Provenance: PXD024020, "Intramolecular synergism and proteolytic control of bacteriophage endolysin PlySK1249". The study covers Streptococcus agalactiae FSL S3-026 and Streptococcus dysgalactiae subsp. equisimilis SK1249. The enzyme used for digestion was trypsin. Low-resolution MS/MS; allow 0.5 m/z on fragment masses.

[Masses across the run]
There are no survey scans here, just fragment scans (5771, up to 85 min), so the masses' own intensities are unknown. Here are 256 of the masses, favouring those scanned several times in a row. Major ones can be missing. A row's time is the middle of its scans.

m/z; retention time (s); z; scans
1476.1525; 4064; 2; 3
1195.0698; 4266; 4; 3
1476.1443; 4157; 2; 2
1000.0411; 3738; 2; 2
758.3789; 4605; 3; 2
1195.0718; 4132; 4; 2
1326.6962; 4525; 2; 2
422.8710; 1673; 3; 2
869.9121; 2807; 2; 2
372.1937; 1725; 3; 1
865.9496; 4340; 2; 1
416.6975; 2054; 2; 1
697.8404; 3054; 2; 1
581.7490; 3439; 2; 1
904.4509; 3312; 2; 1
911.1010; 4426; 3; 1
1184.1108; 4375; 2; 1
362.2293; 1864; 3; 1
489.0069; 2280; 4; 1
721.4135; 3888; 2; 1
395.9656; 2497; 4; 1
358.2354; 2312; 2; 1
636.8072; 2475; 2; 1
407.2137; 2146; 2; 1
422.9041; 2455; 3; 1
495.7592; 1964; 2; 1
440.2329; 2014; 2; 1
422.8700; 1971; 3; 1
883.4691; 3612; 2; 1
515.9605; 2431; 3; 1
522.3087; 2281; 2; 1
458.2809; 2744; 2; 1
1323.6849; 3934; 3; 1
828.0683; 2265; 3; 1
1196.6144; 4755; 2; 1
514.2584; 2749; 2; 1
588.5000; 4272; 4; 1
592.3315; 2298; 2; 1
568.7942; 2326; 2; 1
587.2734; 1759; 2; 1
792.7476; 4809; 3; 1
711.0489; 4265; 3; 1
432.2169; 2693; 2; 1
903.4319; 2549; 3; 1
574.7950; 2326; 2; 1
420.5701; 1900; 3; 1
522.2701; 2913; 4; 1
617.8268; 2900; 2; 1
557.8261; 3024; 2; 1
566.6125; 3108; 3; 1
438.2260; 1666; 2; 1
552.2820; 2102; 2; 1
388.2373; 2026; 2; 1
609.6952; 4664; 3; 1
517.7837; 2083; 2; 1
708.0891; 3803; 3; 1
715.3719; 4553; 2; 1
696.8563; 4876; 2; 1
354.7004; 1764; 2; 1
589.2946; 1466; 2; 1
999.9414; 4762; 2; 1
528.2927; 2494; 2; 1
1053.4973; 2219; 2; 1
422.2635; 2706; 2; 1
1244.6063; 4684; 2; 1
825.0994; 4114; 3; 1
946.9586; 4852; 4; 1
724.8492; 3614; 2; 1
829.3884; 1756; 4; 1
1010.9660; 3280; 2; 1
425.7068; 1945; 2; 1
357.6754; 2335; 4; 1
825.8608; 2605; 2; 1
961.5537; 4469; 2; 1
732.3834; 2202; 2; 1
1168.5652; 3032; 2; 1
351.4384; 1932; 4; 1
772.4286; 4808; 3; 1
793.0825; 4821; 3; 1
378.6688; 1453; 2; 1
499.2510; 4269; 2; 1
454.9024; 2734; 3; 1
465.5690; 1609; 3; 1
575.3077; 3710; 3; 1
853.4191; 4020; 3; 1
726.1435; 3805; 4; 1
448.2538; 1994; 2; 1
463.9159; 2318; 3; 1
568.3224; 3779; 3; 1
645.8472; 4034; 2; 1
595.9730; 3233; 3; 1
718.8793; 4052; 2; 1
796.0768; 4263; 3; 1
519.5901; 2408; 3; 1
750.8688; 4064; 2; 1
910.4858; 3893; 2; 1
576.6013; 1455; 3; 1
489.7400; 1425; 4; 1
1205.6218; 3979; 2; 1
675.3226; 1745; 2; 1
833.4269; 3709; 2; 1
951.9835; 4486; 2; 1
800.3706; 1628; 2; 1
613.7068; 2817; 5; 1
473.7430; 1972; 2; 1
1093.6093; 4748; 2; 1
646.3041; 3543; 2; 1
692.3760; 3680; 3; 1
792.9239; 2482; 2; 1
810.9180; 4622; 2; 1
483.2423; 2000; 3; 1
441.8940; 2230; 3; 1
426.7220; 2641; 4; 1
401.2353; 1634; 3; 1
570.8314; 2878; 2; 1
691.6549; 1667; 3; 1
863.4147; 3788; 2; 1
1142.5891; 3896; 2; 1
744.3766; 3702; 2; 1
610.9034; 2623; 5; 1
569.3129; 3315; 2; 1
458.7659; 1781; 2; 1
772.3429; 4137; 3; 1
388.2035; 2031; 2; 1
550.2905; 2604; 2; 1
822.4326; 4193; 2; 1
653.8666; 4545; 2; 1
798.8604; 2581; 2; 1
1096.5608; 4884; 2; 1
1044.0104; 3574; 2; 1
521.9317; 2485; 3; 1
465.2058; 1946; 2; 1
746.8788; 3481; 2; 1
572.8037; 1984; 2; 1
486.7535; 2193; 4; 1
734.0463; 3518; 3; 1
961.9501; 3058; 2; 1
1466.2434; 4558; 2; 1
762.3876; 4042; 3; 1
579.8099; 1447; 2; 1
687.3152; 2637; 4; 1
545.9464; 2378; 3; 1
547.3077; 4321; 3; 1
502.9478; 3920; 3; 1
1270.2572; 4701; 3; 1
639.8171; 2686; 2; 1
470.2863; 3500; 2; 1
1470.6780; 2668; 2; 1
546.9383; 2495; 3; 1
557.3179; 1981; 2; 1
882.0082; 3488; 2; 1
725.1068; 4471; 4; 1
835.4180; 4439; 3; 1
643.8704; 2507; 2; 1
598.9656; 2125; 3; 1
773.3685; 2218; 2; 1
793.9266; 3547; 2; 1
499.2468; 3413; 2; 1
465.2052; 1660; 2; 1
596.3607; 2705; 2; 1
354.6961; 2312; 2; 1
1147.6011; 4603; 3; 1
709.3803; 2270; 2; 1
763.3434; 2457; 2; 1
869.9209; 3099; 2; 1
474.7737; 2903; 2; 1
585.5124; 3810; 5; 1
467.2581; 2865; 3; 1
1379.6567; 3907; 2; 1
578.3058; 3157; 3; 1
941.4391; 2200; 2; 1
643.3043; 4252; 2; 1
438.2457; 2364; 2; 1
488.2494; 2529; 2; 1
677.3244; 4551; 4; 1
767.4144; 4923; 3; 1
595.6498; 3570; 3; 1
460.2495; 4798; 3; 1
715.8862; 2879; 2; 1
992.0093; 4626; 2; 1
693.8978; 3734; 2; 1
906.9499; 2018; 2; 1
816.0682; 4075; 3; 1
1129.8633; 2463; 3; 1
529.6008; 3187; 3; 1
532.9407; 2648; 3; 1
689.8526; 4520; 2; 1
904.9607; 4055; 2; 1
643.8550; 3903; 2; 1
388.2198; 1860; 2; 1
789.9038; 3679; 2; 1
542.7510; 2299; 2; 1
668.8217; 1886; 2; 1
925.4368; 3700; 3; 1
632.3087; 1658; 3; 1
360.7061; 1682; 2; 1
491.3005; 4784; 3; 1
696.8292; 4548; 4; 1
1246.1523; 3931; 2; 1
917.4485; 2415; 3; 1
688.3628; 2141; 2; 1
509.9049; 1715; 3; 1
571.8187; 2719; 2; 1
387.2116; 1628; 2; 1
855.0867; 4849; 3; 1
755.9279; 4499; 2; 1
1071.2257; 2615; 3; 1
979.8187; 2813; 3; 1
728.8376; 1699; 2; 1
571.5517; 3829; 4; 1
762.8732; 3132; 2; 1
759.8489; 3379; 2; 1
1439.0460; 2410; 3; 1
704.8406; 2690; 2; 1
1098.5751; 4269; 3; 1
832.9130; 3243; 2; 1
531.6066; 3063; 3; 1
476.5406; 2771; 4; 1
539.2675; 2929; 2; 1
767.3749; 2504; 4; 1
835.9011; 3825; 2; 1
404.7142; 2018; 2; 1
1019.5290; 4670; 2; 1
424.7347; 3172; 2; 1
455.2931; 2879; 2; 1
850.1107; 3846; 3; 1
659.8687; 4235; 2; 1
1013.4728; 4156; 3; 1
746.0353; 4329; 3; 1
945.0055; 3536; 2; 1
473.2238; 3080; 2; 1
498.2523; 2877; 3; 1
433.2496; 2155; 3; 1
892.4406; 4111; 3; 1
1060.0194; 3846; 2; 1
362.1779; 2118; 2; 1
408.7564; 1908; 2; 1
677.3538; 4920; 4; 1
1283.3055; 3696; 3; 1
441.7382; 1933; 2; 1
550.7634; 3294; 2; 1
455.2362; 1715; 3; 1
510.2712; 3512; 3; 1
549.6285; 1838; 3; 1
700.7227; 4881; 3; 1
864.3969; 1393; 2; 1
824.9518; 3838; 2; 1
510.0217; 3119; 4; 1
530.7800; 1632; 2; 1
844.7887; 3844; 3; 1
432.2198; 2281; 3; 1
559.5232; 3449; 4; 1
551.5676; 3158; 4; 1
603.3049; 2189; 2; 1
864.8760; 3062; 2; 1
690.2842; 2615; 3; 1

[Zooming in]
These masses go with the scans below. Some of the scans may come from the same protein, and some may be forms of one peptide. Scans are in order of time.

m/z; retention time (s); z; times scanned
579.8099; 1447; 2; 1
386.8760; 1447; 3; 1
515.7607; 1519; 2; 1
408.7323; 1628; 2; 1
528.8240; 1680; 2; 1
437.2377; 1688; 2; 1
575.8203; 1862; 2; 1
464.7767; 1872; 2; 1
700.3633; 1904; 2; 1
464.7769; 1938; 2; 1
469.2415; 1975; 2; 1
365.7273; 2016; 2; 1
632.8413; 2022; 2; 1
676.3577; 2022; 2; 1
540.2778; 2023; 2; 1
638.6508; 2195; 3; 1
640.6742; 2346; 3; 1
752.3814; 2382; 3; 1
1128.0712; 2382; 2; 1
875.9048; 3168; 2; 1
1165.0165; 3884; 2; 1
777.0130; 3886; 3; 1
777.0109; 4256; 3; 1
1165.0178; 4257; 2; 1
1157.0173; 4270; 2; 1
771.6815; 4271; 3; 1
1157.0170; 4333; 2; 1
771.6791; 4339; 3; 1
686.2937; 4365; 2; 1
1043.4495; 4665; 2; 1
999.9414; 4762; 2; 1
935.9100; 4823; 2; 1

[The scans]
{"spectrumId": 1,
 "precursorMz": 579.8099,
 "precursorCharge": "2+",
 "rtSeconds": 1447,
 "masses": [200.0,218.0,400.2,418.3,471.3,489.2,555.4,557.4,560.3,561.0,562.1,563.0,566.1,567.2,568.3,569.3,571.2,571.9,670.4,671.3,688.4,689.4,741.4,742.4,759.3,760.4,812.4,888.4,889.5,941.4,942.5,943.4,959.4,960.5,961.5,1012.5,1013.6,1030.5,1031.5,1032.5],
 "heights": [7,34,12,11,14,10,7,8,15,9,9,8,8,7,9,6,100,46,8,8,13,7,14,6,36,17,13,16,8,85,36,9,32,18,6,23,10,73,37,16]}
Rank 1: KAAEAQAAAEAK
Probability correct: 0.99
Matched peaks:
ion	m/z
y(2)	218.0
y(4)	418.3
y(5)	489.2
y(6)	560.3
y(7)	688.4
y(8)	759.3
y(9)	888.4
y(10)	959.4
y(11)	1030.5
b(4)	400.2
b(8)	741.4
b(9)	812.4
b(10)	941.4
b(11)	1012.5
y(7)-NH3	671.3
precursor-H2O++	571.2
y(7) isotope	689.4
y(8) isotope	760.4
y(9) isotope	889.5
b(10) isotope	942.5
y(10) isotope	960.5
b(11) isotope	1013.6
y(11) isotope	1031.5

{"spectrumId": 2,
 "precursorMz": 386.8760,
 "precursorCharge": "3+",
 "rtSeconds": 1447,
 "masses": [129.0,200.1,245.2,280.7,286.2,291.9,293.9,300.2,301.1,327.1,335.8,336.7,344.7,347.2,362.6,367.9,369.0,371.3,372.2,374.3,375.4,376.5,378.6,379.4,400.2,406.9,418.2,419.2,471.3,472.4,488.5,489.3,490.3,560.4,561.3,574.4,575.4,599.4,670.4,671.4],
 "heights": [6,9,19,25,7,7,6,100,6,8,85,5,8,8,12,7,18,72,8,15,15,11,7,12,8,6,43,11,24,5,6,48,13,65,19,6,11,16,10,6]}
Same neutral mass as scan 1, in a different charge state and at about the same time. Recurring here: that scan's y(4), y(5) and y(6).
Rank 1: KAAEAQAAAEAK
Probability correct: 0.99
Matched peaks:
ion	m/z
y(3)	347.2
y(4)	418.2
y(5)	489.3
y(5)++	245.2
y(6)	560.4
y(6)++	280.7
y(7)++	344.7
b(6)	599.4
b(6)++	300.2
b(7)	670.4
b(7)++	335.8
b(8)++	371.3
b(9)++	406.9
y(1)-H2O	129.0
y(4) isotope	419.2
y(5) isotope	490.3
y(6) isotope	561.3

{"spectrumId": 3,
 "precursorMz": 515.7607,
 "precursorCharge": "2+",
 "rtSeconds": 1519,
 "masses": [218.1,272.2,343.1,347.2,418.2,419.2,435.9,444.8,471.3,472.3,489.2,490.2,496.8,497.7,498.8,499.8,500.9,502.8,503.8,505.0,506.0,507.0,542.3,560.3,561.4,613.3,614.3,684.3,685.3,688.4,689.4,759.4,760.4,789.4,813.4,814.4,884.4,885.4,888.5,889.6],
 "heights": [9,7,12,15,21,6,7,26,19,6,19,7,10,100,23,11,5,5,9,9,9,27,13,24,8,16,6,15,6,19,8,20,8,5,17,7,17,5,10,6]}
Compared with scan 1, this peptide measures about 128.10 Da lighter. Shared peaks include that scan's y(2), y(4), y(5), y(6), y(7), y(8) and y(9). Shifted by that mass: that scan's b(4) to 272.2 (b(3) here), b(8) to 613.3 (b(7) here), b(9) to 684.3 (b(8) here), b(10) to 813.4 (b(9) here), b(11) to 884.4 (b(10) here).
Rank 1: AAEAQAAAEAK
Probability correct: 0.99
Matched peaks:
ion	m/z
y(2)	218.1
y(3)	347.2
y(4)	418.2
y(5)	489.2
y(6)	560.3
y(7)	688.4
y(8)	759.4
y(9)	888.5
y(9)++	444.8
b(3)	272.2
b(4)	343.1
b(6)	542.3
b(7)	613.3
b(8)	684.3
b(9)	813.4
b(10)	884.4
y(9)-H2O++	435.9
b(5) or y(5)-H2O	471.3
precursor-H2O++	507.0
y(4) isotope	419.2
y(5) isotope	490.2
y(6) isotope	561.4
b(7) isotope	614.3
b(8) isotope	685.3
y(7) isotope	689.4
y(8) isotope	760.4
b(9) isotope	814.4
b(10) isotope	885.4
y(9) isotope	889.6

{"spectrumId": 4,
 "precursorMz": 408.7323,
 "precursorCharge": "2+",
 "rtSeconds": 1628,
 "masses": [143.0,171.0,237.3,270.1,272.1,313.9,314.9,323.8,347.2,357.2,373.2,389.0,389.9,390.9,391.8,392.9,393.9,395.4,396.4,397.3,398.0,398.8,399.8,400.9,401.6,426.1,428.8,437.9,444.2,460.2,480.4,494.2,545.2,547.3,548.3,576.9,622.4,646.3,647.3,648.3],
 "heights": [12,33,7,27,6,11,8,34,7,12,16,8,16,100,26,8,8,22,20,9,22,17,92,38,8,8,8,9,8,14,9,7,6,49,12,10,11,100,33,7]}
Rank 1: AVVSSTPR
Probability correct: 0.99
Matched peaks:
ion	m/z
y(2)	272.1
y(3)	373.2
y(4)	460.2
y(5)	547.3
y(6)	646.3
y(6)++	323.8
b(2)	171.0
b(3)	270.1
b(4)	357.2
b(5)	444.2
b(6)	545.2
b(5)-H2O	426.1
a(2)	143.0
precursor-H2O++	399.8
y(5) isotope	548.3
y(6) isotope	647.3

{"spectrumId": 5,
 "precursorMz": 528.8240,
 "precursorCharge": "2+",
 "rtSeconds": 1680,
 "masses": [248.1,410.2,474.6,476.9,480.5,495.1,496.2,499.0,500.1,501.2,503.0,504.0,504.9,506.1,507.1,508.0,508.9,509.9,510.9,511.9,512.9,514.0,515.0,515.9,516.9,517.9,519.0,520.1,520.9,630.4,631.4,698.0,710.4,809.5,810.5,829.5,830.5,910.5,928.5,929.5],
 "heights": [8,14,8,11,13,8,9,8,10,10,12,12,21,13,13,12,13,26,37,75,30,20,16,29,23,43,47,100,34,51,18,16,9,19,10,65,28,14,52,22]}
Rank 1: KVAQPSVVTK
Probability correct: 0.99
Matched peaks:
ion	m/z
y(2)	248.1
y(6)	630.4
y(8)	829.5
y(9)	928.5
b(7)	710.4
b(8)	809.5
b(9)	910.5
b(4)-NH3	410.2
precursor-H2O++	520.1
y(6) isotope	631.4
b(8) isotope	810.5
y(8) isotope	830.5
y(9) isotope	929.5

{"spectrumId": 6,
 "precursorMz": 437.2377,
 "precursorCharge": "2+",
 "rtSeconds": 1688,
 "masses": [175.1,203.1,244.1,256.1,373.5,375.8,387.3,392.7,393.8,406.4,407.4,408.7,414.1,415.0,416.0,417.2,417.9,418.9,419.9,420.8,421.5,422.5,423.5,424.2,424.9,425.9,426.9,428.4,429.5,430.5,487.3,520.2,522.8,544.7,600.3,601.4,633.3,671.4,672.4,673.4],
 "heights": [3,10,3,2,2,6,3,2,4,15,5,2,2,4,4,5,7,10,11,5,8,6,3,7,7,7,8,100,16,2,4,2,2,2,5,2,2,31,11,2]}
Rank 1: TTAINEPK
Probability correct: 0.99
Matched peaks:
ion	m/z
y(2)	244.1
y(4)	487.3
y(5)	600.3
y(6)	671.4
b(2)	203.1
b(4)	387.3
b(3)-H2O	256.1
a(2)	175.1
precursor-H2O++	428.4
y(5) isotope	601.4
y(6) isotope	672.4

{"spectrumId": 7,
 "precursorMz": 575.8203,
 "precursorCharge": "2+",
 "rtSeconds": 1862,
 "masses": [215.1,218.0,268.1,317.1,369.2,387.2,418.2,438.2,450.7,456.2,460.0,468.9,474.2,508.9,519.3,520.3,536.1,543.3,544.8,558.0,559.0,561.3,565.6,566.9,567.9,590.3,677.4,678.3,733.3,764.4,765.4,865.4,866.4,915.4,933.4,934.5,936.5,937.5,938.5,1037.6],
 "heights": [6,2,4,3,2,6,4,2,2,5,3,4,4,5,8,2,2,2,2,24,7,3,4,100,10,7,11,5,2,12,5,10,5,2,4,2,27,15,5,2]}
Rank 1: LTATSSATTVAK
Probability correct: 0.99
Matched peaks:
ion	m/z
y(2)	218.0
y(3)	317.1
y(4)	418.2
y(5)	519.3
y(6)	590.3
y(7)	677.4
y(8)	764.4
y(9)	865.4
y(10)	936.5
y(10)++	468.9
b(2)	215.1
b(4)	387.2
b(5)	474.2
b(6)	561.3
b(8)	733.3
b(10)	933.4
b(3)-H2O	268.1
b(4)-H2O	369.2
b(5)-H2O	456.2
b(6)-H2O	543.3
b(10)-H2O	915.4
precursor-H2O++	566.9
y(5) isotope	520.3
y(7) isotope	678.3
y(8) isotope	765.4
y(9) isotope	866.4
b(10) isotope	934.5
y(10) isotope	937.5

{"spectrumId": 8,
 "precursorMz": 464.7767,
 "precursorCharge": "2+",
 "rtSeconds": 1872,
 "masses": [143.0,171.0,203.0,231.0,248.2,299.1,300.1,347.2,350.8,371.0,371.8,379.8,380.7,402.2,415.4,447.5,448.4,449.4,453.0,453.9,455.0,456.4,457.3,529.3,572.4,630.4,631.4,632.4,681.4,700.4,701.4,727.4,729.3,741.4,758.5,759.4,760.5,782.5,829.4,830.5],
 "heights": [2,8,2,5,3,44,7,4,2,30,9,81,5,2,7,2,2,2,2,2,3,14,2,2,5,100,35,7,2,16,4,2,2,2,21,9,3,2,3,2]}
Against scan 5, the neutral mass is about 128.09 Da lighter. Recurring here: scan 5's y(2), y(6) and y(8). Moved by the same mass: scan 5's b(8) to 681.4 (b(7) here), b(9) to 782.5 (b(8) here).
Rank 1: VAQPSVVTK
Probability correct: 0.99
Matched peaks:
ion	m/z
y(2)	248.2
y(3)	347.2
y(6)	630.4
y(7)	758.5
y(7)++	379.8
y(8)	829.4
y(8)++	415.4
b(2)	171.0
b(3)	299.1
b(7)	681.4
b(8)	782.5
y(2)-NH3	231.0
y(7)-NH3	741.4
y(7)-H2O++	371.0
y(6) isotope	631.4
y(7) isotope	759.4

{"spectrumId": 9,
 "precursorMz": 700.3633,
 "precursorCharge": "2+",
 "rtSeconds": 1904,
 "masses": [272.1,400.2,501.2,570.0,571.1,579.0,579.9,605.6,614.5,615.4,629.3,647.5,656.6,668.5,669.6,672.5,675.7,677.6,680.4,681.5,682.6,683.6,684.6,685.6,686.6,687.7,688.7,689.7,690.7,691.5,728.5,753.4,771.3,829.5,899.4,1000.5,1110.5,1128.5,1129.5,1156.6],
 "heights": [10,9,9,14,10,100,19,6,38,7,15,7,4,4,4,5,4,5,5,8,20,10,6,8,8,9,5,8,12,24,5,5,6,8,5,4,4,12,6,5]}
Rank 1: ATAPTETVQTQPR
Probability correct: 0.99
Matched peaks:
ion	m/z
y(2)	272.1
y(3)	400.2
y(4)	501.2
y(5)	629.3
y(6)	728.5
y(7)	829.5
y(10)	1156.6
y(10)++	579.0
y(11)++	614.5
b(7)	672.5
b(8)	771.3
b(9)	899.4
b(10)	1000.5
b(11)	1128.5
y(10)-H2O++	570.0
b(8)-H2O	753.4
b(11)-H2O	1110.5
precursor-H2O++	691.5
b(11) isotope	1129.5

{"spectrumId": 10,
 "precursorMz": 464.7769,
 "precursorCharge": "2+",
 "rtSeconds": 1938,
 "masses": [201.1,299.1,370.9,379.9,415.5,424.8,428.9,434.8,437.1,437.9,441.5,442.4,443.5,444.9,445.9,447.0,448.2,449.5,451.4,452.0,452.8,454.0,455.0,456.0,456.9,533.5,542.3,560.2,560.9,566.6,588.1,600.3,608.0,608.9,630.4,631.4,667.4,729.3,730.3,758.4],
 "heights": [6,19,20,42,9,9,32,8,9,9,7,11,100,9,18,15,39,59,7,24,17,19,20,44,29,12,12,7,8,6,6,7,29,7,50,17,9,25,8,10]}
The same precursor as scan 8. Shared peaks include that scan's b(3), y(6), y(7), y(7)++ and y(8)++.
Rank 1: VAQPSVVTK
Probability correct: 0.99
Matched peaks:
ion	m/z
y(5)	533.5
y(6)	630.4
y(7)	758.4
y(7)++	379.9
y(8)++	415.5
b(3)	299.1
precursor-H2O++	456.0
y(6) isotope	631.4

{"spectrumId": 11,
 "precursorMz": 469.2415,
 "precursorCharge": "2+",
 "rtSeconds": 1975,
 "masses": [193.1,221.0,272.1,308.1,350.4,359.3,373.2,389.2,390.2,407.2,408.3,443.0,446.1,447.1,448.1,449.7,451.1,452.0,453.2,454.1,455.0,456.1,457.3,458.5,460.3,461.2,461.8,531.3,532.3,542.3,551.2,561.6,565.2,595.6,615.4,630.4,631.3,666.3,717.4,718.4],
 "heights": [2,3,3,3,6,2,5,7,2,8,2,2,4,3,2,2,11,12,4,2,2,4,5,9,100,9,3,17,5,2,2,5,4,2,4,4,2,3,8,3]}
Rank 1: GYSVGTTPR
Probability correct: 0.99
Matched peaks:
ion	m/z
y(2)	272.1
y(3)	373.2
y(5)	531.3
y(6)	630.4
y(7)	717.4
y(7)++	359.3
b(2)	221.0
b(3)	308.1
b(4)	407.2
b(6)	565.2
b(7)	666.3
y(4)-NH3	457.3
b(4)-H2O	389.2
b(5)-H2O	446.1
a(2)	193.1
precursor-H2O++	460.3
b(4)-H2O isotope	390.2
b(4) isotope	408.3
y(5) isotope	532.3
y(6) isotope	631.3
y(7) isotope	718.4

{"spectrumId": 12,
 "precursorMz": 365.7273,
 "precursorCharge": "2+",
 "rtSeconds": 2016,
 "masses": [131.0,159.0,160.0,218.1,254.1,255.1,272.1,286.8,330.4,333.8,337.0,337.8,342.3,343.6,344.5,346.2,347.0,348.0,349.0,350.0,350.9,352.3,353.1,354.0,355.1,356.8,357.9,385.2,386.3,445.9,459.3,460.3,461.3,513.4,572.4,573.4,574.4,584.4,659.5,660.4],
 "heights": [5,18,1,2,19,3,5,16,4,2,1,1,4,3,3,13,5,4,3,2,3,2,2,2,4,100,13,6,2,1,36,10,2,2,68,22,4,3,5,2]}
Rank 1: ASLIQAK
Probability correct: 0.99
Matched peaks:
ion	m/z
y(2)	218.1
y(3)	346.2
y(4)	459.3
y(5)	572.4
y(5)++	286.8
y(6)	659.5
b(2)	159.0
b(3)	272.1
b(4)	385.2
b(5)	513.4
b(6)	584.4
b(3)-H2O	254.1
a(2)	131.0
precursor-H2O++	356.8
b(4) isotope	386.3
y(4) isotope	460.3
y(5) isotope	573.4
y(6) isotope	660.4

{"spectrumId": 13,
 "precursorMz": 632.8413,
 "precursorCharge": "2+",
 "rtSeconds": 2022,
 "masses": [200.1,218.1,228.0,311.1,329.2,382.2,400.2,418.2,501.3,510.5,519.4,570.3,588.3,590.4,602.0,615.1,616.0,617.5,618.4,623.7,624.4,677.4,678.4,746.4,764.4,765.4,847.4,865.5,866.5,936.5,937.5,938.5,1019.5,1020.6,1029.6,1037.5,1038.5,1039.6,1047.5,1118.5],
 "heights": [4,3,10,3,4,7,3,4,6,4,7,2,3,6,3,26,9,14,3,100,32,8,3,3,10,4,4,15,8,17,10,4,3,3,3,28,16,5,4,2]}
Relative to scan 7, the neutral mass is about 114.04 Da heavier. Recurring here: that scan's y(2), y(4), y(6), y(7), y(8), y(9) and y(10). Moved by the same mass: scan 7's b(2) to 329.2 (b(3) here), b(5) to 588.3 (b(6) here), b(10) to 1047.5 (b(11) here).
Rank 1: NLTATSSATTVAK
Probability correct: 0.99
Matched peaks:
ion	m/z
y(2)	218.1
y(4)	418.2
y(6)	590.4
y(7)	677.4
y(8)	764.4
y(9)	865.5
y(10)	936.5
y(11)	1037.5
b(2)	228.0
b(3)	329.2
b(4)	400.2
b(6)	588.3
b(11)	1047.5
b(12)	1118.5
y(11)-NH3	1020.6
b(3)-H2O	311.1
b(4)-H2O	382.2
b(6)-H2O	570.3
b(11)-H2O	1029.6
precursor-H2O++	623.7
y(7) isotope	678.4
y(8) isotope	765.4
y(9) isotope	866.5
y(10) isotope	937.5
y(11) isotope	1038.5

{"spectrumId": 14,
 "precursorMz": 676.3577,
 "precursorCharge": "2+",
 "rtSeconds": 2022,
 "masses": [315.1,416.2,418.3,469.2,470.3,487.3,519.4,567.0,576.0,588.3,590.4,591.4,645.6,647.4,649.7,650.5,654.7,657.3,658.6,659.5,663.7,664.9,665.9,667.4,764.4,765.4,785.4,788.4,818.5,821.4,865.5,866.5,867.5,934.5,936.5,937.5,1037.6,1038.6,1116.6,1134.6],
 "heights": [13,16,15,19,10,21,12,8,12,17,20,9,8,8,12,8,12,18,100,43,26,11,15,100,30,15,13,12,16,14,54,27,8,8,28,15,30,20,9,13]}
Relative to scan 13, this peptide measures about 87.03 Da heavier. Recurring here: that scan's y(4), y(6), y(8), y(9), y(10) and y(11). Moved by the same mass: that scan's b(2) to 315.1 (b(3) here), b(3) to 416.2 (b(4) here), b(4) to 487.3 (b(5) here), b(11) to 1134.6 (b(12) here).
Rank 1: SNLTATSSATTVAK
Probability correct: 0.99
Matched peaks:
ion	m/z
y(4)	418.3
y(5)	519.4
y(6)	590.4
y(8)	764.4
y(9)	865.5
y(10)	936.5
y(11)	1037.6
y(12)++	576.0
b(3)	315.1
b(4)	416.2
b(5)	487.3
b(6)	588.3
b(10)	934.5
b(12)	1134.6
y(12)-H2O++	567.0
b(5)-H2O	469.2
b(7)-H2O	657.3
b(12)-H2O	1116.6
precursor-H2O++	667.4
y(6) isotope	591.4
y(8) isotope	765.4
y(9) isotope	866.5
y(10) isotope	937.5
y(11) isotope	1038.6

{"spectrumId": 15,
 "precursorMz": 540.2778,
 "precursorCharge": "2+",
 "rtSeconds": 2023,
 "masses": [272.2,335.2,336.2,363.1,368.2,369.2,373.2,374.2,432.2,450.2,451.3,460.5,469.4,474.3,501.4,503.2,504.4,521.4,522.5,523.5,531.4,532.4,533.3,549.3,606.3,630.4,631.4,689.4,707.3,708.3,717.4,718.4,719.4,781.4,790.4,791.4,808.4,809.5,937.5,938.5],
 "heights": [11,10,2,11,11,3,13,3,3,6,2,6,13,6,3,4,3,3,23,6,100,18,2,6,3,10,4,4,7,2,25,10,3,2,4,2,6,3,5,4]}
Compared with scan 11, the neutral mass is about 142.07 Da heavier. Shared peaks include scan 11's y(2), y(3), y(6) and y(7). Moved by the same mass: that scan's b(2) to 363.1 (b(4) here), b(3) to 450.2 (b(5) here), b(4) to 549.3 (b(6) here), b(6) to 707.3 (b(8) here), b(7) to 808.4 (b(9) here).
Rank 1: AAGYSVGTTPR
Probability correct: 0.99
Matched peaks:
ion	m/z
y(2)	272.2
y(3)	373.2
y(4)	474.3
y(6)	630.4
y(7)	717.4
y(9)	937.5
y(9)++	469.4
b(4)	363.1
b(5)	450.2
b(6)	549.3
b(7)	606.3
b(8)	707.3
b(9)	808.4
b(5)-H2O	432.2
b(8)-H2O	689.4
b(9)-H2O	790.4
a(4)	335.2
y(3) isotope	374.2
b(5) isotope	451.3
y(6) isotope	631.4
b(8) isotope	708.3
y(7) isotope	718.4
b(9)-H2O isotope	791.4
b(9) isotope	809.5
y(9) isotope	938.5

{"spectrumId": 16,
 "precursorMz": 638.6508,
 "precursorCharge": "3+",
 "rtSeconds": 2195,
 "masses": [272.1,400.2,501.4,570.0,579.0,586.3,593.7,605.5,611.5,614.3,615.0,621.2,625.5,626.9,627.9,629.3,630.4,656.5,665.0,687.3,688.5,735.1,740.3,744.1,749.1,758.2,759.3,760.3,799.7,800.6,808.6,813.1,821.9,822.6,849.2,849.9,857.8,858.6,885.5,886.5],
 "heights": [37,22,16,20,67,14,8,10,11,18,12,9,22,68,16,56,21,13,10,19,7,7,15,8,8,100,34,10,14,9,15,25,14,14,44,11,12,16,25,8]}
Against scan 9, this peptide measures about 514.22 Da heavier. Recurring here: scan 9's y(2), y(3), y(4), y(5), y(10)++ and y(11)++.
Rank 1: AQVESATAPTETVQTQPR
Probability correct: 0.90
Matched peaks:
ion	m/z
y(2)	272.1
y(3)	400.2
y(4)	501.4
y(5)	629.3
y(10)++	579.0
y(11)++	614.3
y(12)++	665.0
y(14)++	744.1
y(15)++	808.6
y(16)++	857.8
b(6)	586.3
b(7)	687.3
b(12)++	593.7
b(16)++	821.9
y(11)-H2O++	605.5
y(14)-H2O++	735.1
b(8)-H2O	740.3
b(16)-H2O++	813.1
b(15)++ or b(8)	758.2
y(5) isotope	630.4
b(7) isotope	688.5

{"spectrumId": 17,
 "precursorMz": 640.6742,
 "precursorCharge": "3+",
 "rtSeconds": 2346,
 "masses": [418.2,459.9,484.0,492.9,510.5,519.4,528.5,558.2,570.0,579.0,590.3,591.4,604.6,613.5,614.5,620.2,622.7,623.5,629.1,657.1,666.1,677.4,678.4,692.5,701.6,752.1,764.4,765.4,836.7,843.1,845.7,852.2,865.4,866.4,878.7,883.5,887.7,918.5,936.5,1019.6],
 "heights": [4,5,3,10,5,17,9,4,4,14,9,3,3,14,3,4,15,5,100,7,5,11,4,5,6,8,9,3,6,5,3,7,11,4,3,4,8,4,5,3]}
Relative to scan 14, this peptide measures about 568.30 Da heavier. Recurring here: scan 14's y(4), y(6), y(8), y(9) and y(10). Shifted by that mass: scan 14's b(3) to 883.5 (b(8) here).
Rank 1: TEIKPSNLTATSSATTVAK
Probability correct: 0.90
Matched peaks:
ion	m/z
y(4)	418.2
y(6)	590.3
y(7)	677.4
y(8)	764.4
y(9)	865.4
y(10)	936.5
b(8)	883.5
b(9)++	492.9
b(10)++	528.5
b(11)++	579.0
b(12)++	622.7
b(13)++	666.1
b(15)++	752.1
b(17)++	852.2
y(10)-H2O	918.5
y(11)-H2O	1019.6
b(12)-H2O++	613.5
y(6) isotope	591.4
y(7) isotope	678.4
y(8) isotope	765.4

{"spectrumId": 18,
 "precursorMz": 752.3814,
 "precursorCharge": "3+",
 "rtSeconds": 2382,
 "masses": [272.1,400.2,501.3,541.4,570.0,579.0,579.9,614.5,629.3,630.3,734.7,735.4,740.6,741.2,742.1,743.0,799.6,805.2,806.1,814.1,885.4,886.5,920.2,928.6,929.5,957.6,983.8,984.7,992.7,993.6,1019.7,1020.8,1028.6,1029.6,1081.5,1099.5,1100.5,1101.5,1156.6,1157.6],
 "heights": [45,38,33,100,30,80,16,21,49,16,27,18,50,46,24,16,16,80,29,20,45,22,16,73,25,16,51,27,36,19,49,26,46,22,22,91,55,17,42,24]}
Against scan 16, this peptide measures about 341.19 Da heavier. Shared peaks include scan 16's y(2), y(3), y(4), y(5), y(10)++ and y(11)++. Moved by the same mass, divided by the ion's charge: scan 16's b(16)++ to 992.7 (b(20)++ here), y(16)++ to 1028.6 (y(20)++ here).
Rank 1: AQAAAQVESATAPTETVQTQPR
Probability correct: 0.90
Matched peaks:
ion	m/z
y(2)	272.1
y(3)	400.2
y(4)	501.3
y(5)	629.3
y(10)	1156.6
y(10)++	579.0
y(11)++	614.5
y(18)++	957.6
y(20)++	1028.6
b(12)	1099.5
b(17)++	814.1
b(19)++	928.6
b(20)++	992.7
y(15)-H2O++	799.6
b(12)-H2O	1081.5
b(17)-H2O++	805.2
b(12)-H2O++ or b(6)	541.4
y(5) isotope	630.3
b(12) isotope	1100.5
y(10) isotope	1157.6

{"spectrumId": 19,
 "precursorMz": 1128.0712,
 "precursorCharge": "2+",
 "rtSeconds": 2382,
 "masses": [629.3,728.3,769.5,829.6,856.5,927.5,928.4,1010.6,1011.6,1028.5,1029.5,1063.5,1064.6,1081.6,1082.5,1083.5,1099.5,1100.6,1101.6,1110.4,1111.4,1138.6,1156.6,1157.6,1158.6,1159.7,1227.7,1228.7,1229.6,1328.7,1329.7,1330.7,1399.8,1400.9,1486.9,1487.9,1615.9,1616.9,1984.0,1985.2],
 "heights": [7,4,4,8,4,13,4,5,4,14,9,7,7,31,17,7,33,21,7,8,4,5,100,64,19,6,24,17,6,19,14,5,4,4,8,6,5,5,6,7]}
The same neutral mass as scan 18, at another charge and at about the same time. Shared peaks include scan 18's b(12), y(5) and y(10).
Rank 1: AQAAAQVESATAPTETVQTQPR
Probability correct: 0.99
Matched peaks:
ion	m/z
y(5)	629.3
y(6)	728.3
y(7)	829.6
y(10)	1156.6
y(11)	1227.7
y(12)	1328.7
y(13)	1399.8
y(14)	1486.9
y(15)	1615.9
b(8)	769.5
b(9)	856.5
b(10)	927.5
b(11)	1028.5
b(12)	1099.5
b(20)	1984.0
y(10)-H2O	1138.6
b(11)-H2O	1010.6
b(12)-H2O	1081.6
b(10) isotope	928.4
b(11) isotope	1029.5
b(12) isotope	1100.6
y(10) isotope	1157.6
y(11) isotope	1228.7
y(12) isotope	1329.7
y(13) isotope	1400.9
y(14) isotope	1487.9
y(15) isotope	1616.9

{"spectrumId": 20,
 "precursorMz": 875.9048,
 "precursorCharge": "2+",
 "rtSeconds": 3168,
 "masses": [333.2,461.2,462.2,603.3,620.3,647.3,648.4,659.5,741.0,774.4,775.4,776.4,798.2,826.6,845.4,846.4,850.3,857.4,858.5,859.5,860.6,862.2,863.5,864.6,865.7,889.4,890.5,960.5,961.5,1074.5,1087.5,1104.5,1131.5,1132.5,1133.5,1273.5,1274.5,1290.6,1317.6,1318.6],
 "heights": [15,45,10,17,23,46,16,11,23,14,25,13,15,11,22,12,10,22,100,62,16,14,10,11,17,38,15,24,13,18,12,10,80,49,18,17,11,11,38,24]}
Rank 1: VGNYWGNANQWGASAR
Probability correct: 0.99
Matched peaks:
ion	m/z
y(3)	333.2
y(5)	461.2
y(6)	647.3
y(7)	775.4
y(8)	889.4
y(9)	960.5
y(10)	1074.5
y(11)	1131.5
y(12)	1317.6
y(12)++	659.5
y(13)++	741.0
y(14)++	798.2
y(15)++	826.6
b(5)	620.3
b(10)	1104.5
b(11)	1290.6
b(5)-NH3	603.3
b(7)-NH3	774.4
b(8)-NH3	845.4
b(10)-NH3	1087.5
b(11)-NH3	1273.5
y(5) isotope	462.2
y(6) isotope	648.4
y(7) isotope	776.4
b(8)-NH3 isotope	846.4
y(8) isotope	890.5
y(9) isotope	961.5
y(11) isotope	1132.5
b(11)-NH3 isotope	1274.5
y(12) isotope	1318.6

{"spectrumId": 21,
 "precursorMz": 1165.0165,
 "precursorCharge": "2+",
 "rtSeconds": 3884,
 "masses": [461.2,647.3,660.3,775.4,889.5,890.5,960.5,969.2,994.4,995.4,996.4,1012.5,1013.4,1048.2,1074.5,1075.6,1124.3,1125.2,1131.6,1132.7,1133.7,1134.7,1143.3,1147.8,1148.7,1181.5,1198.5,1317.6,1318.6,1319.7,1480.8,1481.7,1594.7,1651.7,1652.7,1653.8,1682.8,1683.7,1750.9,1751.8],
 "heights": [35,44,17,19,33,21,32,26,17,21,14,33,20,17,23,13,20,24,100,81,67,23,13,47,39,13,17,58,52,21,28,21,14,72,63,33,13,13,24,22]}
Relative to scan 20, the neutral mass is about 578.22 Da heavier. Shared peaks include scan 20's y(5), y(6), y(7), y(8), y(9), y(10), y(11) and y(12). Moved by the same mass: that scan's b(5) to 1198.5 (b(10) here), b(10) to 1682.8 (b(15) here).
Rank 1: SM(ox)ASWVGNYWGNANQWGASAR
Probability correct: 0.98
Matched peaks:
ion	m/z
y(5)	461.2
y(6)	647.3
y(7)	775.4
y(8)	889.5
y(9)	960.5
y(10)	1074.5
y(11)	1131.6
y(12)	1317.6
y(13)	1480.8
y(14)	1594.7
y(15)	1651.7
y(16)	1750.9
y(17)++	969.2
y(19)++	1048.2
b(9)	1012.5
b(10)	1198.5
b(15)	1682.8
b(6)-H2O	660.3
b(9)-H2O	994.4
b(9)-NH3	995.4
b(10)-NH3	1181.5
y(8) isotope	890.5
b(9)-NH3 isotope	996.4
b(9) isotope	1013.4
y(10) isotope	1075.6
y(11) isotope	1132.7
y(12) isotope	1318.6
y(13) isotope	1481.7
y(15) isotope	1652.7
b(15) isotope	1683.7
y(16) isotope	1751.8

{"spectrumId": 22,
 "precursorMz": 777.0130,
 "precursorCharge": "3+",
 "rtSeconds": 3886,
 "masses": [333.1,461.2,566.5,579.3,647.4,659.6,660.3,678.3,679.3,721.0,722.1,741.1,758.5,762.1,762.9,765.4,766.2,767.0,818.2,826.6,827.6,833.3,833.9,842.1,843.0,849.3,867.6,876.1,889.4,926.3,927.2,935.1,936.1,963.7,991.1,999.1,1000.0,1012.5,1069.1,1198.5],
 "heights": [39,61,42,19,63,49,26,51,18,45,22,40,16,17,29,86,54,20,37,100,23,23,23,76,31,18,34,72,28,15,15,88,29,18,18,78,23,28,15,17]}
Same neutral mass as scan 21, in a different charge state and at about the same time. The peaks in common include that scan's b(10), y(5), y(6) and y(8).
Rank 1: SM(ox)ASWVGNYWGNANQWGASAR
Probability correct: 0.90
Matched peaks:
ion	m/z
y(3)	333.1
y(5)	461.2
y(6)	647.4
y(8)	889.4
y(11)++	566.5
y(12)++	659.6
y(13)++	741.1
y(15)++	826.6
y(16)++	876.1
b(5)	579.3
b(6)	678.3
b(8)	849.3
b(10)	1198.5
b(13)++	721.0
b(15)++	842.1
b(16)++	935.1
b(17)++	963.7
b(18)++	999.1
b(20)-H2O++	1069.1
b(9) or y(18)++	1012.5
b(6) isotope	679.3

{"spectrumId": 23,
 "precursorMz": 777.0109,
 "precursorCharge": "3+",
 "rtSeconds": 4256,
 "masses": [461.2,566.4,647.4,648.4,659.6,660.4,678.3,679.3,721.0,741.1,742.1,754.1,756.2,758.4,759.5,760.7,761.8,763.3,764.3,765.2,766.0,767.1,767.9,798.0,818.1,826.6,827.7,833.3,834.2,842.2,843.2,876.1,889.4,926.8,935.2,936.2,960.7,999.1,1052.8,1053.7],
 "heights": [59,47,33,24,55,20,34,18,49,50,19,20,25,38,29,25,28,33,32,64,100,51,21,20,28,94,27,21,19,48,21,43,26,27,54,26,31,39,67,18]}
The same precursor as scan 22, but 6 min later. The peaks in common include scan 22's y(5), y(6), y(8), y(11)++, y(12)++, y(13)++, y(15)++ and y(16)++.
Rank 1: SM(ox)ASWVGNYWGNANQWGASAR
Probability correct: 0.98
Matched peaks:
ion	m/z
y(5)	461.2
y(6)	647.4
y(8)	889.4
y(9)	960.7
y(11)++	566.4
y(12)++	659.6
y(13)++	741.1
y(14)++	798.0
y(15)++	826.6
y(16)++	876.1
b(6)	678.3
b(13)++	721.0
b(15)++	842.2
b(16)++	935.2
b(18)++	999.1
b(6) isotope	679.3

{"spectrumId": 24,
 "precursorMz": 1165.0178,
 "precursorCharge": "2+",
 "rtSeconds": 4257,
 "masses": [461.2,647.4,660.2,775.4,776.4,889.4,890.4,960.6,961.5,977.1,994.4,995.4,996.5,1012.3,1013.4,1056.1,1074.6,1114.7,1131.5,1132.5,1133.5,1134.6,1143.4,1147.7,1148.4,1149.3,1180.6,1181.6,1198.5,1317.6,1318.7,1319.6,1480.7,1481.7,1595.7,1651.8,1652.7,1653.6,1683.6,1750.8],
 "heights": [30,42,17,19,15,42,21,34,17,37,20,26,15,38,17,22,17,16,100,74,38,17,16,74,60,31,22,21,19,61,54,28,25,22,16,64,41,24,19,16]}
The same precursor as scan 21, but 6 min later. Shared peaks include that scan's y(8), y(9), y(10), y(11), y(12), y(13), y(15) and y(16).
Rank 1: SM(ox)ASWVGNYWGNANQWGASAR
Probability correct: 0.85
Not ruled out: SMASW(ox)VGNYWGNANQWGASAR [0.15]
Matched peaks for the first candidate:
ion	m/z
y(5)	461.2
y(6)	647.4
y(7)	775.4
y(8)	889.4
y(9)	960.6
y(10)	1074.6
y(11)	1131.5
y(12)	1317.6
y(13)	1480.7
y(15)	1651.8
y(16)	1750.8
b(10)	1198.5
b(6)-H2O	660.2
b(9)-H2O	994.4
b(9)-NH3	995.4
b(10)-H2O	1180.6
b(9) or y(18)++	1012.3
y(8) isotope	890.4
y(9) isotope	961.5
b(9)-NH3 isotope	996.5
y(11) isotope	1132.5
y(12) isotope	1318.7
y(13) isotope	1481.7
y(15) isotope	1652.7

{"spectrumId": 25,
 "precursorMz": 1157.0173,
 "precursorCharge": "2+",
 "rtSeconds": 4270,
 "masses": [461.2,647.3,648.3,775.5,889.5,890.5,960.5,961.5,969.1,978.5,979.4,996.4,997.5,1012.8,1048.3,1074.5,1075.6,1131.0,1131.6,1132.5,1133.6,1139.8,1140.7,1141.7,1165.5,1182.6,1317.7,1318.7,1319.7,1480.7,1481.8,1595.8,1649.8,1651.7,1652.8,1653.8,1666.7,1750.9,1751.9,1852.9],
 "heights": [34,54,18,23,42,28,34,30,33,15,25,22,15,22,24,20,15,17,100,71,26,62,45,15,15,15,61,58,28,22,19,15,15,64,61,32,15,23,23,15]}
Relative to scan 23, this peptide measures about 15.99 Da lighter. The peaks in common include scan 23's y(5), y(6), y(8) and y(9).
Rank 1: SMASWVGNYWGNANQWGASAR
Probability correct: 0.99
Matched peaks:
ion	m/z
y(5)	461.2
y(6)	647.3
y(7)	775.5
y(8)	889.5
y(9)	960.5
y(10)	1074.5
y(11)	1131.6
y(12)	1317.7
y(13)	1480.7
y(15)	1651.7
y(16)	1750.9
y(17)++	969.1
y(18)++	1012.8
y(19)++	1048.3
b(9)	996.4
b(10)	1182.6
b(15)	1666.7
b(16)	1852.9
b(9)-H2O	978.5
b(9)-NH3	979.4
b(10)-NH3	1165.5
y(6) isotope	648.3
y(8) isotope	890.5
b(9) isotope	997.5
y(10) isotope	1075.6
y(11) isotope	1132.5
y(12) isotope	1318.7
y(13) isotope	1481.8
y(15) isotope	1652.8
y(16) isotope	1751.9

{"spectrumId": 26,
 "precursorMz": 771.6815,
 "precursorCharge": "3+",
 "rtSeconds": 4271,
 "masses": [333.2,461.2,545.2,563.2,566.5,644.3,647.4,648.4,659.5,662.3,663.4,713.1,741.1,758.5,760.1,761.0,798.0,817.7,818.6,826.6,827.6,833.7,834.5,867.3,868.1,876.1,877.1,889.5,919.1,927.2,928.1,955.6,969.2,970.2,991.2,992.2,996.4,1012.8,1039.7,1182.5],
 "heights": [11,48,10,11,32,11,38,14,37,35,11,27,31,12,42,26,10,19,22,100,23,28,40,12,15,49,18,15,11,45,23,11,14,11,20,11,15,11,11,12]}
The same neutral mass as scan 25, in a different charge state and at about the same time. Shared peaks include that scan's b(9), b(10), y(5), y(6), y(8), y(17)++ and y(18)++.
Rank 1: SMASWVGNYWGNANQWGASAR
Probability correct: 0.99
Matched peaks:
ion	m/z
y(3)	333.2
y(5)	461.2
y(6)	647.4
y(8)	889.5
y(11)++	566.5
y(12)++	659.5
y(13)++	741.1
y(14)++	798.0
y(15)++	826.6
y(16)++	876.1
y(17)++	969.2
y(18)++	1012.8
b(5)	563.2
b(6)	662.3
b(9)	996.4
b(10)	1182.5
b(13)++	713.1
b(16)++	927.2
b(17)++	955.6
b(18)++	991.2
y(7)-NH3	758.5
b(5)-H2O	545.2
b(6)-H2O	644.3
y(6) isotope	648.4
b(6) isotope	663.4

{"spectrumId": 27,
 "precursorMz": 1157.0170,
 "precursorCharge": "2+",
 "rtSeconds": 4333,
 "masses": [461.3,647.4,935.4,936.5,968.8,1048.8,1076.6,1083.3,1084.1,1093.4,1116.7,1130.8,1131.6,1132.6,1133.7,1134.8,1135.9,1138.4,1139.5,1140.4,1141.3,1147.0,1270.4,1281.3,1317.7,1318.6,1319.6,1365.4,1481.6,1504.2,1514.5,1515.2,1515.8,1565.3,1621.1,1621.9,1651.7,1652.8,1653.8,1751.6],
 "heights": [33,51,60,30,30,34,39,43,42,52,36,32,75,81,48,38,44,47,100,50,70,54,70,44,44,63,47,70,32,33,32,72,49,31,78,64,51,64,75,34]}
Same precursor as scan 25. Shared peaks include that scan's y(5), y(6), y(11), y(12) and y(15).
Rank 1: SMASWVGNYWGNANQWGASAR
Probability correct: 0.90
Matched peaks:
ion	m/z
y(5)	461.3
y(6)	647.4
y(11)	1131.6
y(12)	1317.7
y(15)	1651.7
y(15) isotope	1652.8

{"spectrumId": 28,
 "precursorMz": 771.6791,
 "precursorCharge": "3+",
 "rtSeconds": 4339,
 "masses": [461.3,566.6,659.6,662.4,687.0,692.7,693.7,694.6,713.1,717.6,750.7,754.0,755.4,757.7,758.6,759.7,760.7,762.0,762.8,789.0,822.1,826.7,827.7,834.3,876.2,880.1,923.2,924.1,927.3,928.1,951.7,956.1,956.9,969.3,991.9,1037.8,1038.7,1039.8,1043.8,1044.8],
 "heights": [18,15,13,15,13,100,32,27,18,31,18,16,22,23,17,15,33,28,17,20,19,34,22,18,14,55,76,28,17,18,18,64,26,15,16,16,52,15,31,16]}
Same precursor as scan 26. Recurring here: that scan's b(13)++, b(16)++, y(5), y(11)++, y(12)++, y(15)++, y(16)++ and y(17)++.
Rank 1: SMASWVGNYWGNANQWGASAR
Probability correct: 0.90
Matched peaks:
ion	m/z
y(5)	461.3
y(11)++	566.6
y(12)++	659.6
y(15)++	826.7
y(16)++	876.2
y(17)++	969.3
b(6)	662.4
b(13)++	713.1
b(15)++	834.3
b(16)++	927.3

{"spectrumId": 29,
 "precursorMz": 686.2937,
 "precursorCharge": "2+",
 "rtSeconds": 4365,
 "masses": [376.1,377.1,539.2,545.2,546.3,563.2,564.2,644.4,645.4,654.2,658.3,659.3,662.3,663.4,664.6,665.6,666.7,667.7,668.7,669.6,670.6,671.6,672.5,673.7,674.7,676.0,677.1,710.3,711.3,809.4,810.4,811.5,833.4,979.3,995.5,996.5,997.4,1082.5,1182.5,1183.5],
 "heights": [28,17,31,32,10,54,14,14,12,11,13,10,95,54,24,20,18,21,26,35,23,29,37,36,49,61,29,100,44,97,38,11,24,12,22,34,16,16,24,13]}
Relative to scan 25, this peptide measures about 941.45 Da lighter. Recurring here: scan 25's b(9) and b(10). Moved by the same mass: that scan's y(12) to 376.1 (y(3) here), y(13) to 539.2 (y(4) here), y(15) to 710.3 (y(6) here), y(16) to 809.4 (y(7) here).
Rank 1: SMASWVGNYWGN
Probability correct: 0.99
Matched peaks:
ion	m/z
y(3)	376.1
y(4)	539.2
y(6)	710.3
y(7)	809.4
y(8)	995.5
y(9)	1082.5
b(4)	377.1
b(5)	563.2
b(6)	662.3
b(8)	833.4
b(9)	996.5
b(10)	1182.5
b(5)-H2O	545.2
b(6)-H2O	644.4
b(5)-H2O isotope	546.3
b(5) isotope	564.2
b(6) isotope	663.4
y(6) isotope	711.3
y(7) isotope	810.4
b(9) isotope	997.4
b(10) isotope	1183.5

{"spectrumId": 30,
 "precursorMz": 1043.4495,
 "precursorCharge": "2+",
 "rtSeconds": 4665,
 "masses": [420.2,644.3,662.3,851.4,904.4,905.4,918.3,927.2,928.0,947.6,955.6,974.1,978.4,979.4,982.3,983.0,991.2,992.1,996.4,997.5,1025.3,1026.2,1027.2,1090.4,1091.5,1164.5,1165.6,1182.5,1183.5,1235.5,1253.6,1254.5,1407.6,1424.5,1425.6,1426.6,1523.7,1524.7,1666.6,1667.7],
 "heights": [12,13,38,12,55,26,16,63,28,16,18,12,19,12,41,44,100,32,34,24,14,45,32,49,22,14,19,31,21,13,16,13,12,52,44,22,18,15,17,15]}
Compared with scan 27, this peptide measures about 227.14 Da lighter. Shifted by that mass: that scan's y(6) to 420.2 (y(4) here), y(11) to 904.4 (y(9) here), y(12) to 1090.4 (y(10) here), y(15) to 1424.5 (y(13) here).
Rank 1: SMASWVGNYWGNANQWGAS
Probability correct: 0.90
Matched peaks:
ion	m/z
y(4)	420.2
y(9)	904.4
y(10)	1090.4
y(11)	1253.6
y(13)	1424.5
y(14)	1523.7
b(9)	996.4
b(10)	1182.5
b(15)	1666.6
y(11)-H2O	1235.5
b(9)-H2O	978.4
b(10)-H2O	1164.5
b(13)-NH3	1407.6
b(6)-H2O or y(6)-H2O	644.3
y(6) or b(6)	662.3
y(9) isotope	905.4
b(9) isotope	997.5
y(10) isotope	1091.5
b(10) isotope	1183.5
y(11) isotope	1254.5
y(13) isotope	1425.6
y(14) isotope	1524.7
b(15) isotope	1667.7

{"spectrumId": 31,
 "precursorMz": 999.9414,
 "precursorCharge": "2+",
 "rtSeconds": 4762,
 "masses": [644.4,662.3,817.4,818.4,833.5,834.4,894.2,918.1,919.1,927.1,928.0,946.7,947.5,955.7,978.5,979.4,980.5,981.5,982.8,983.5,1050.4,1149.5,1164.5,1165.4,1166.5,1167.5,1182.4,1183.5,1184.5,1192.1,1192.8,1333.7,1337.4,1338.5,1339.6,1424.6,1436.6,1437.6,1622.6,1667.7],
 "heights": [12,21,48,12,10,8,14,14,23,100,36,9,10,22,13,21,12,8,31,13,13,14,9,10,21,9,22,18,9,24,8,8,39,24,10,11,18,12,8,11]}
Compared with scan 30, this peptide measures about 87.02 Da lighter. Recurring here: scan 30's b(10). Moved by the same mass: that scan's y(9) to 817.4 (y(8) here), y(11) to 1166.5 (y(10) here), y(13) to 1337.4 (y(12) here), y(14) to 1436.6 (y(13) here).
Rank 1: SMASWVGNYWGNANQWGA
Probability correct: 0.90
Matched peaks:
ion	m/z
y(8)	817.4
y(10)	1166.5
y(12)	1337.4
y(13)	1436.6
y(14)	1622.6
b(6)	662.3
b(10)	1182.4
b(13)	1424.6
y(10)-NH3	1149.5
b(6)-H2O	644.4
b(9)-NH3	979.4
b(10)-H2O	1164.5
b(10)-NH3	1165.4
y(8) isotope	818.4
b(9)-NH3 isotope	980.5
y(10) isotope	1167.5
b(10) isotope	1183.5
y(12) isotope	1338.5
y(13) isotope	1437.6

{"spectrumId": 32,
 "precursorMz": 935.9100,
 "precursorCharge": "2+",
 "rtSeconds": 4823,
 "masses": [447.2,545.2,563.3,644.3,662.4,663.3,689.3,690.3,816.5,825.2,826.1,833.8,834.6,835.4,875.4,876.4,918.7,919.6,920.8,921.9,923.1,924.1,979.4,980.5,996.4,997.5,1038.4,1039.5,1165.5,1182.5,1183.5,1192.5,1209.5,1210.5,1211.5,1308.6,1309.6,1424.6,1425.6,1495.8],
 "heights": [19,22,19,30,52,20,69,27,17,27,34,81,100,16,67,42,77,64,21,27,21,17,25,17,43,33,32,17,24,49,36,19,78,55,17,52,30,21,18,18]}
Compared with scan 31, this peptide measures about 128.06 Da lighter. The peaks in common include scan 31's b(6), b(10) and b(13). Moved by the same mass: that scan's y(8) to 689.3 (y(6) here), y(10) to 1038.4 (y(8) here), y(12) to 1209.5 (y(10) here), y(13) to 1308.6 (y(11) here).
Rank 1: SMASWVGNYWGNANQW
Probability correct: 0.90
Matched peaks:
ion	m/z
y(3)	447.2
y(6)	689.3
y(7)	875.4
y(8)	1038.4
y(10)	1209.5
y(11)	1308.6
b(5)	563.3
b(6)	662.4
b(9)	996.4
b(10)	1182.5
b(13)	1424.6
y(10)-NH3	1192.5
b(5)-H2O	545.2
b(6)-H2O	644.3
b(9)-NH3	979.4
b(10)-NH3	1165.5
b(6) isotope	663.3
y(6) isotope	690.3
y(7) isotope	876.4
b(9)-NH3 isotope	980.5
b(9) isotope	997.5
y(8) isotope	1039.5
b(10) isotope	1183.5
y(10) isotope	1210.5
y(11) isotope	1309.6
b(13) isotope	1425.6

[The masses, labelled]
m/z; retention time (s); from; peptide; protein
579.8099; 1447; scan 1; KAAEAQAAAEAK; Secreted antigen GbpB/SagA/PcsB, putative peptidoglycan hydrolase (A0A076Z295)
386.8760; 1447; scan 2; KAAEAQAAAEAK; Secreted antigen GbpB/SagA/PcsB, putative peptidoglycan hydrolase (A0A076Z295)
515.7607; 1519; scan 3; AAEAQAAAEAK; Secreted antigen GbpB/SagA/PcsB, putative peptidoglycan hydrolase (A0A076Z295)
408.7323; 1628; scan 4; AVVSSTPR; Secreted antigen GbpB/SagA/PcsB, putative peptidoglycan hydrolase (A0A076Z295)
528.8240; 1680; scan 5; KVAQPSVVTK; Secreted antigen GbpB/SagA/PcsB, putative peptidoglycan hydrolase (A0A076Z295)
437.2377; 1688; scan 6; TTAINEPK; Secreted antigen GbpB/SagA/PcsB, putative peptidoglycan hydrolase (A0A076Z295)
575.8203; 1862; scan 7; LTATSSATTVAK; Secreted antigen GbpB/SagA/PcsB, putative peptidoglycan hydrolase (A0A076Z295)
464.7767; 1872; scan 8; VAQPSVVTK; Secreted antigen GbpB/SagA/PcsB, putative peptidoglycan hydrolase (A0A076Z295)
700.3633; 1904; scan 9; ATAPTETVQTQPR; Secreted antigen GbpB/SagA/PcsB, putative peptidoglycan hydrolase (A0A076Z295)
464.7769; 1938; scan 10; VAQPSVVTK; Secreted antigen GbpB/SagA/PcsB, putative peptidoglycan hydrolase (A0A076Z295)
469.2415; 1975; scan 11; GYSVGTTPR; Secreted antigen GbpB/SagA/PcsB, putative peptidoglycan hydrolase (A0A076Z295)
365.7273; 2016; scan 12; ASLIQAK; Secreted antigen GbpB/SagA/PcsB, putative peptidoglycan hydrolase (A0A076Z295)
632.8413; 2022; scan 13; NLTATSSATTVAK; Secreted antigen GbpB/SagA/PcsB, putative peptidoglycan hydrolase (A0A076Z295)
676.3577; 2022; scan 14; SNLTATSSATTVAK; Secreted antigen GbpB/SagA/PcsB, putative peptidoglycan hydrolase (A0A076Z295)
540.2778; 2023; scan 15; AAGYSVGTTPR; Secreted antigen GbpB/SagA/PcsB, putative peptidoglycan hydrolase (A0A076Z295)
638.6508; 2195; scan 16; AQVESATAPTETVQTQPR; Secreted antigen GbpB/SagA/PcsB, putative peptidoglycan hydrolase (A0A076Z295)
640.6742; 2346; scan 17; TEIKPSNLTATSSATTVAK; Secreted antigen GbpB/SagA/PcsB, putative peptidoglycan hydrolase (A0A076Z295)
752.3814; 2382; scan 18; AQAAAQVESATAPTETVQTQPR; Secreted antigen GbpB/SagA/PcsB, putative peptidoglycan hydrolase (A0A076Z295)
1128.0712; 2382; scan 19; AQAAAQVESATAPTETVQTQPR; Secreted antigen GbpB/SagA/PcsB, putative peptidoglycan hydrolase (A0A076Z295)
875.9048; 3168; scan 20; VGNYWGNANQWGASAR; Secreted antigen GbpB/SagA/PcsB, putative peptidoglycan hydrolase (A0A076Z295)
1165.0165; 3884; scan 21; SM(ox)ASWVGNYWGNANQWGASAR; Secreted antigen GbpB/SagA/PcsB, putative peptidoglycan hydrolase (A0A076Z295)
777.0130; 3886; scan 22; SM(ox)ASWVGNYWGNANQWGASAR; Secreted antigen GbpB/SagA/PcsB, putative peptidoglycan hydrolase (A0A076Z295)
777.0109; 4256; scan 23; SM(ox)ASWVGNYWGNANQWGASAR; Secreted antigen GbpB/SagA/PcsB, putative peptidoglycan hydrolase (A0A076Z295)
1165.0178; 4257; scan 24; SM(ox)ASWVGNYWGNANQWGASAR (site uncertain); Secreted antigen GbpB/SagA/PcsB, putative peptidoglycan hydrolase (A0A076Z295)
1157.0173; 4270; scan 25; SMASWVGNYWGNANQWGASAR; Secreted antigen GbpB/SagA/PcsB, putative peptidoglycan hydrolase (A0A076Z295)
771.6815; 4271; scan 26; SMASWVGNYWGNANQWGASAR; Secreted antigen GbpB/SagA/PcsB, putative peptidoglycan hydrolase (A0A076Z295)
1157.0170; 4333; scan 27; SMASWVGNYWGNANQWGASAR; Secreted antigen GbpB/SagA/PcsB, putative peptidoglycan hydrolase (A0A076Z295)
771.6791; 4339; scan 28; SMASWVGNYWGNANQWGASAR; Secreted antigen GbpB/SagA/PcsB, putative peptidoglycan hydrolase (A0A076Z295)
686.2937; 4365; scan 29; SMASWVGNYWGN; Secreted antigen GbpB/SagA/PcsB, putative peptidoglycan hydrolase (A0A076Z295)
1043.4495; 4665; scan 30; SMASWVGNYWGNANQWGAS; Secreted antigen GbpB/SagA/PcsB, putative peptidoglycan hydrolase (A0A076Z295)
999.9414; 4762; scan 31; SMASWVGNYWGNANQWGA; Secreted antigen GbpB/SagA/PcsB, putative peptidoglycan hydrolase (A0A076Z295)
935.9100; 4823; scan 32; SMASWVGNYWGNANQW; Secreted antigen GbpB/SagA/PcsB, putative peptidoglycan hydrolase (A0A076Z295)

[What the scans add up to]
- Scans 1, 2, 3, 4, 5, 6, 7, 8, 9, 10, 11, 12, 13, 14, 15, 16, 17, 18, 19, 20, 21, 22, 23, 24, 25, 26, 27, 28, 29, 30, 31 and 32: 22 peptides of Secreted antigen GbpB/SagA/PcsB, putative peptidoglycan hydrolase (NCTC8181_01097, A0A076Z295). These scans cover residues 212-218, 227-238, 253-310, 317-324 and 351-382 of its 445 residues.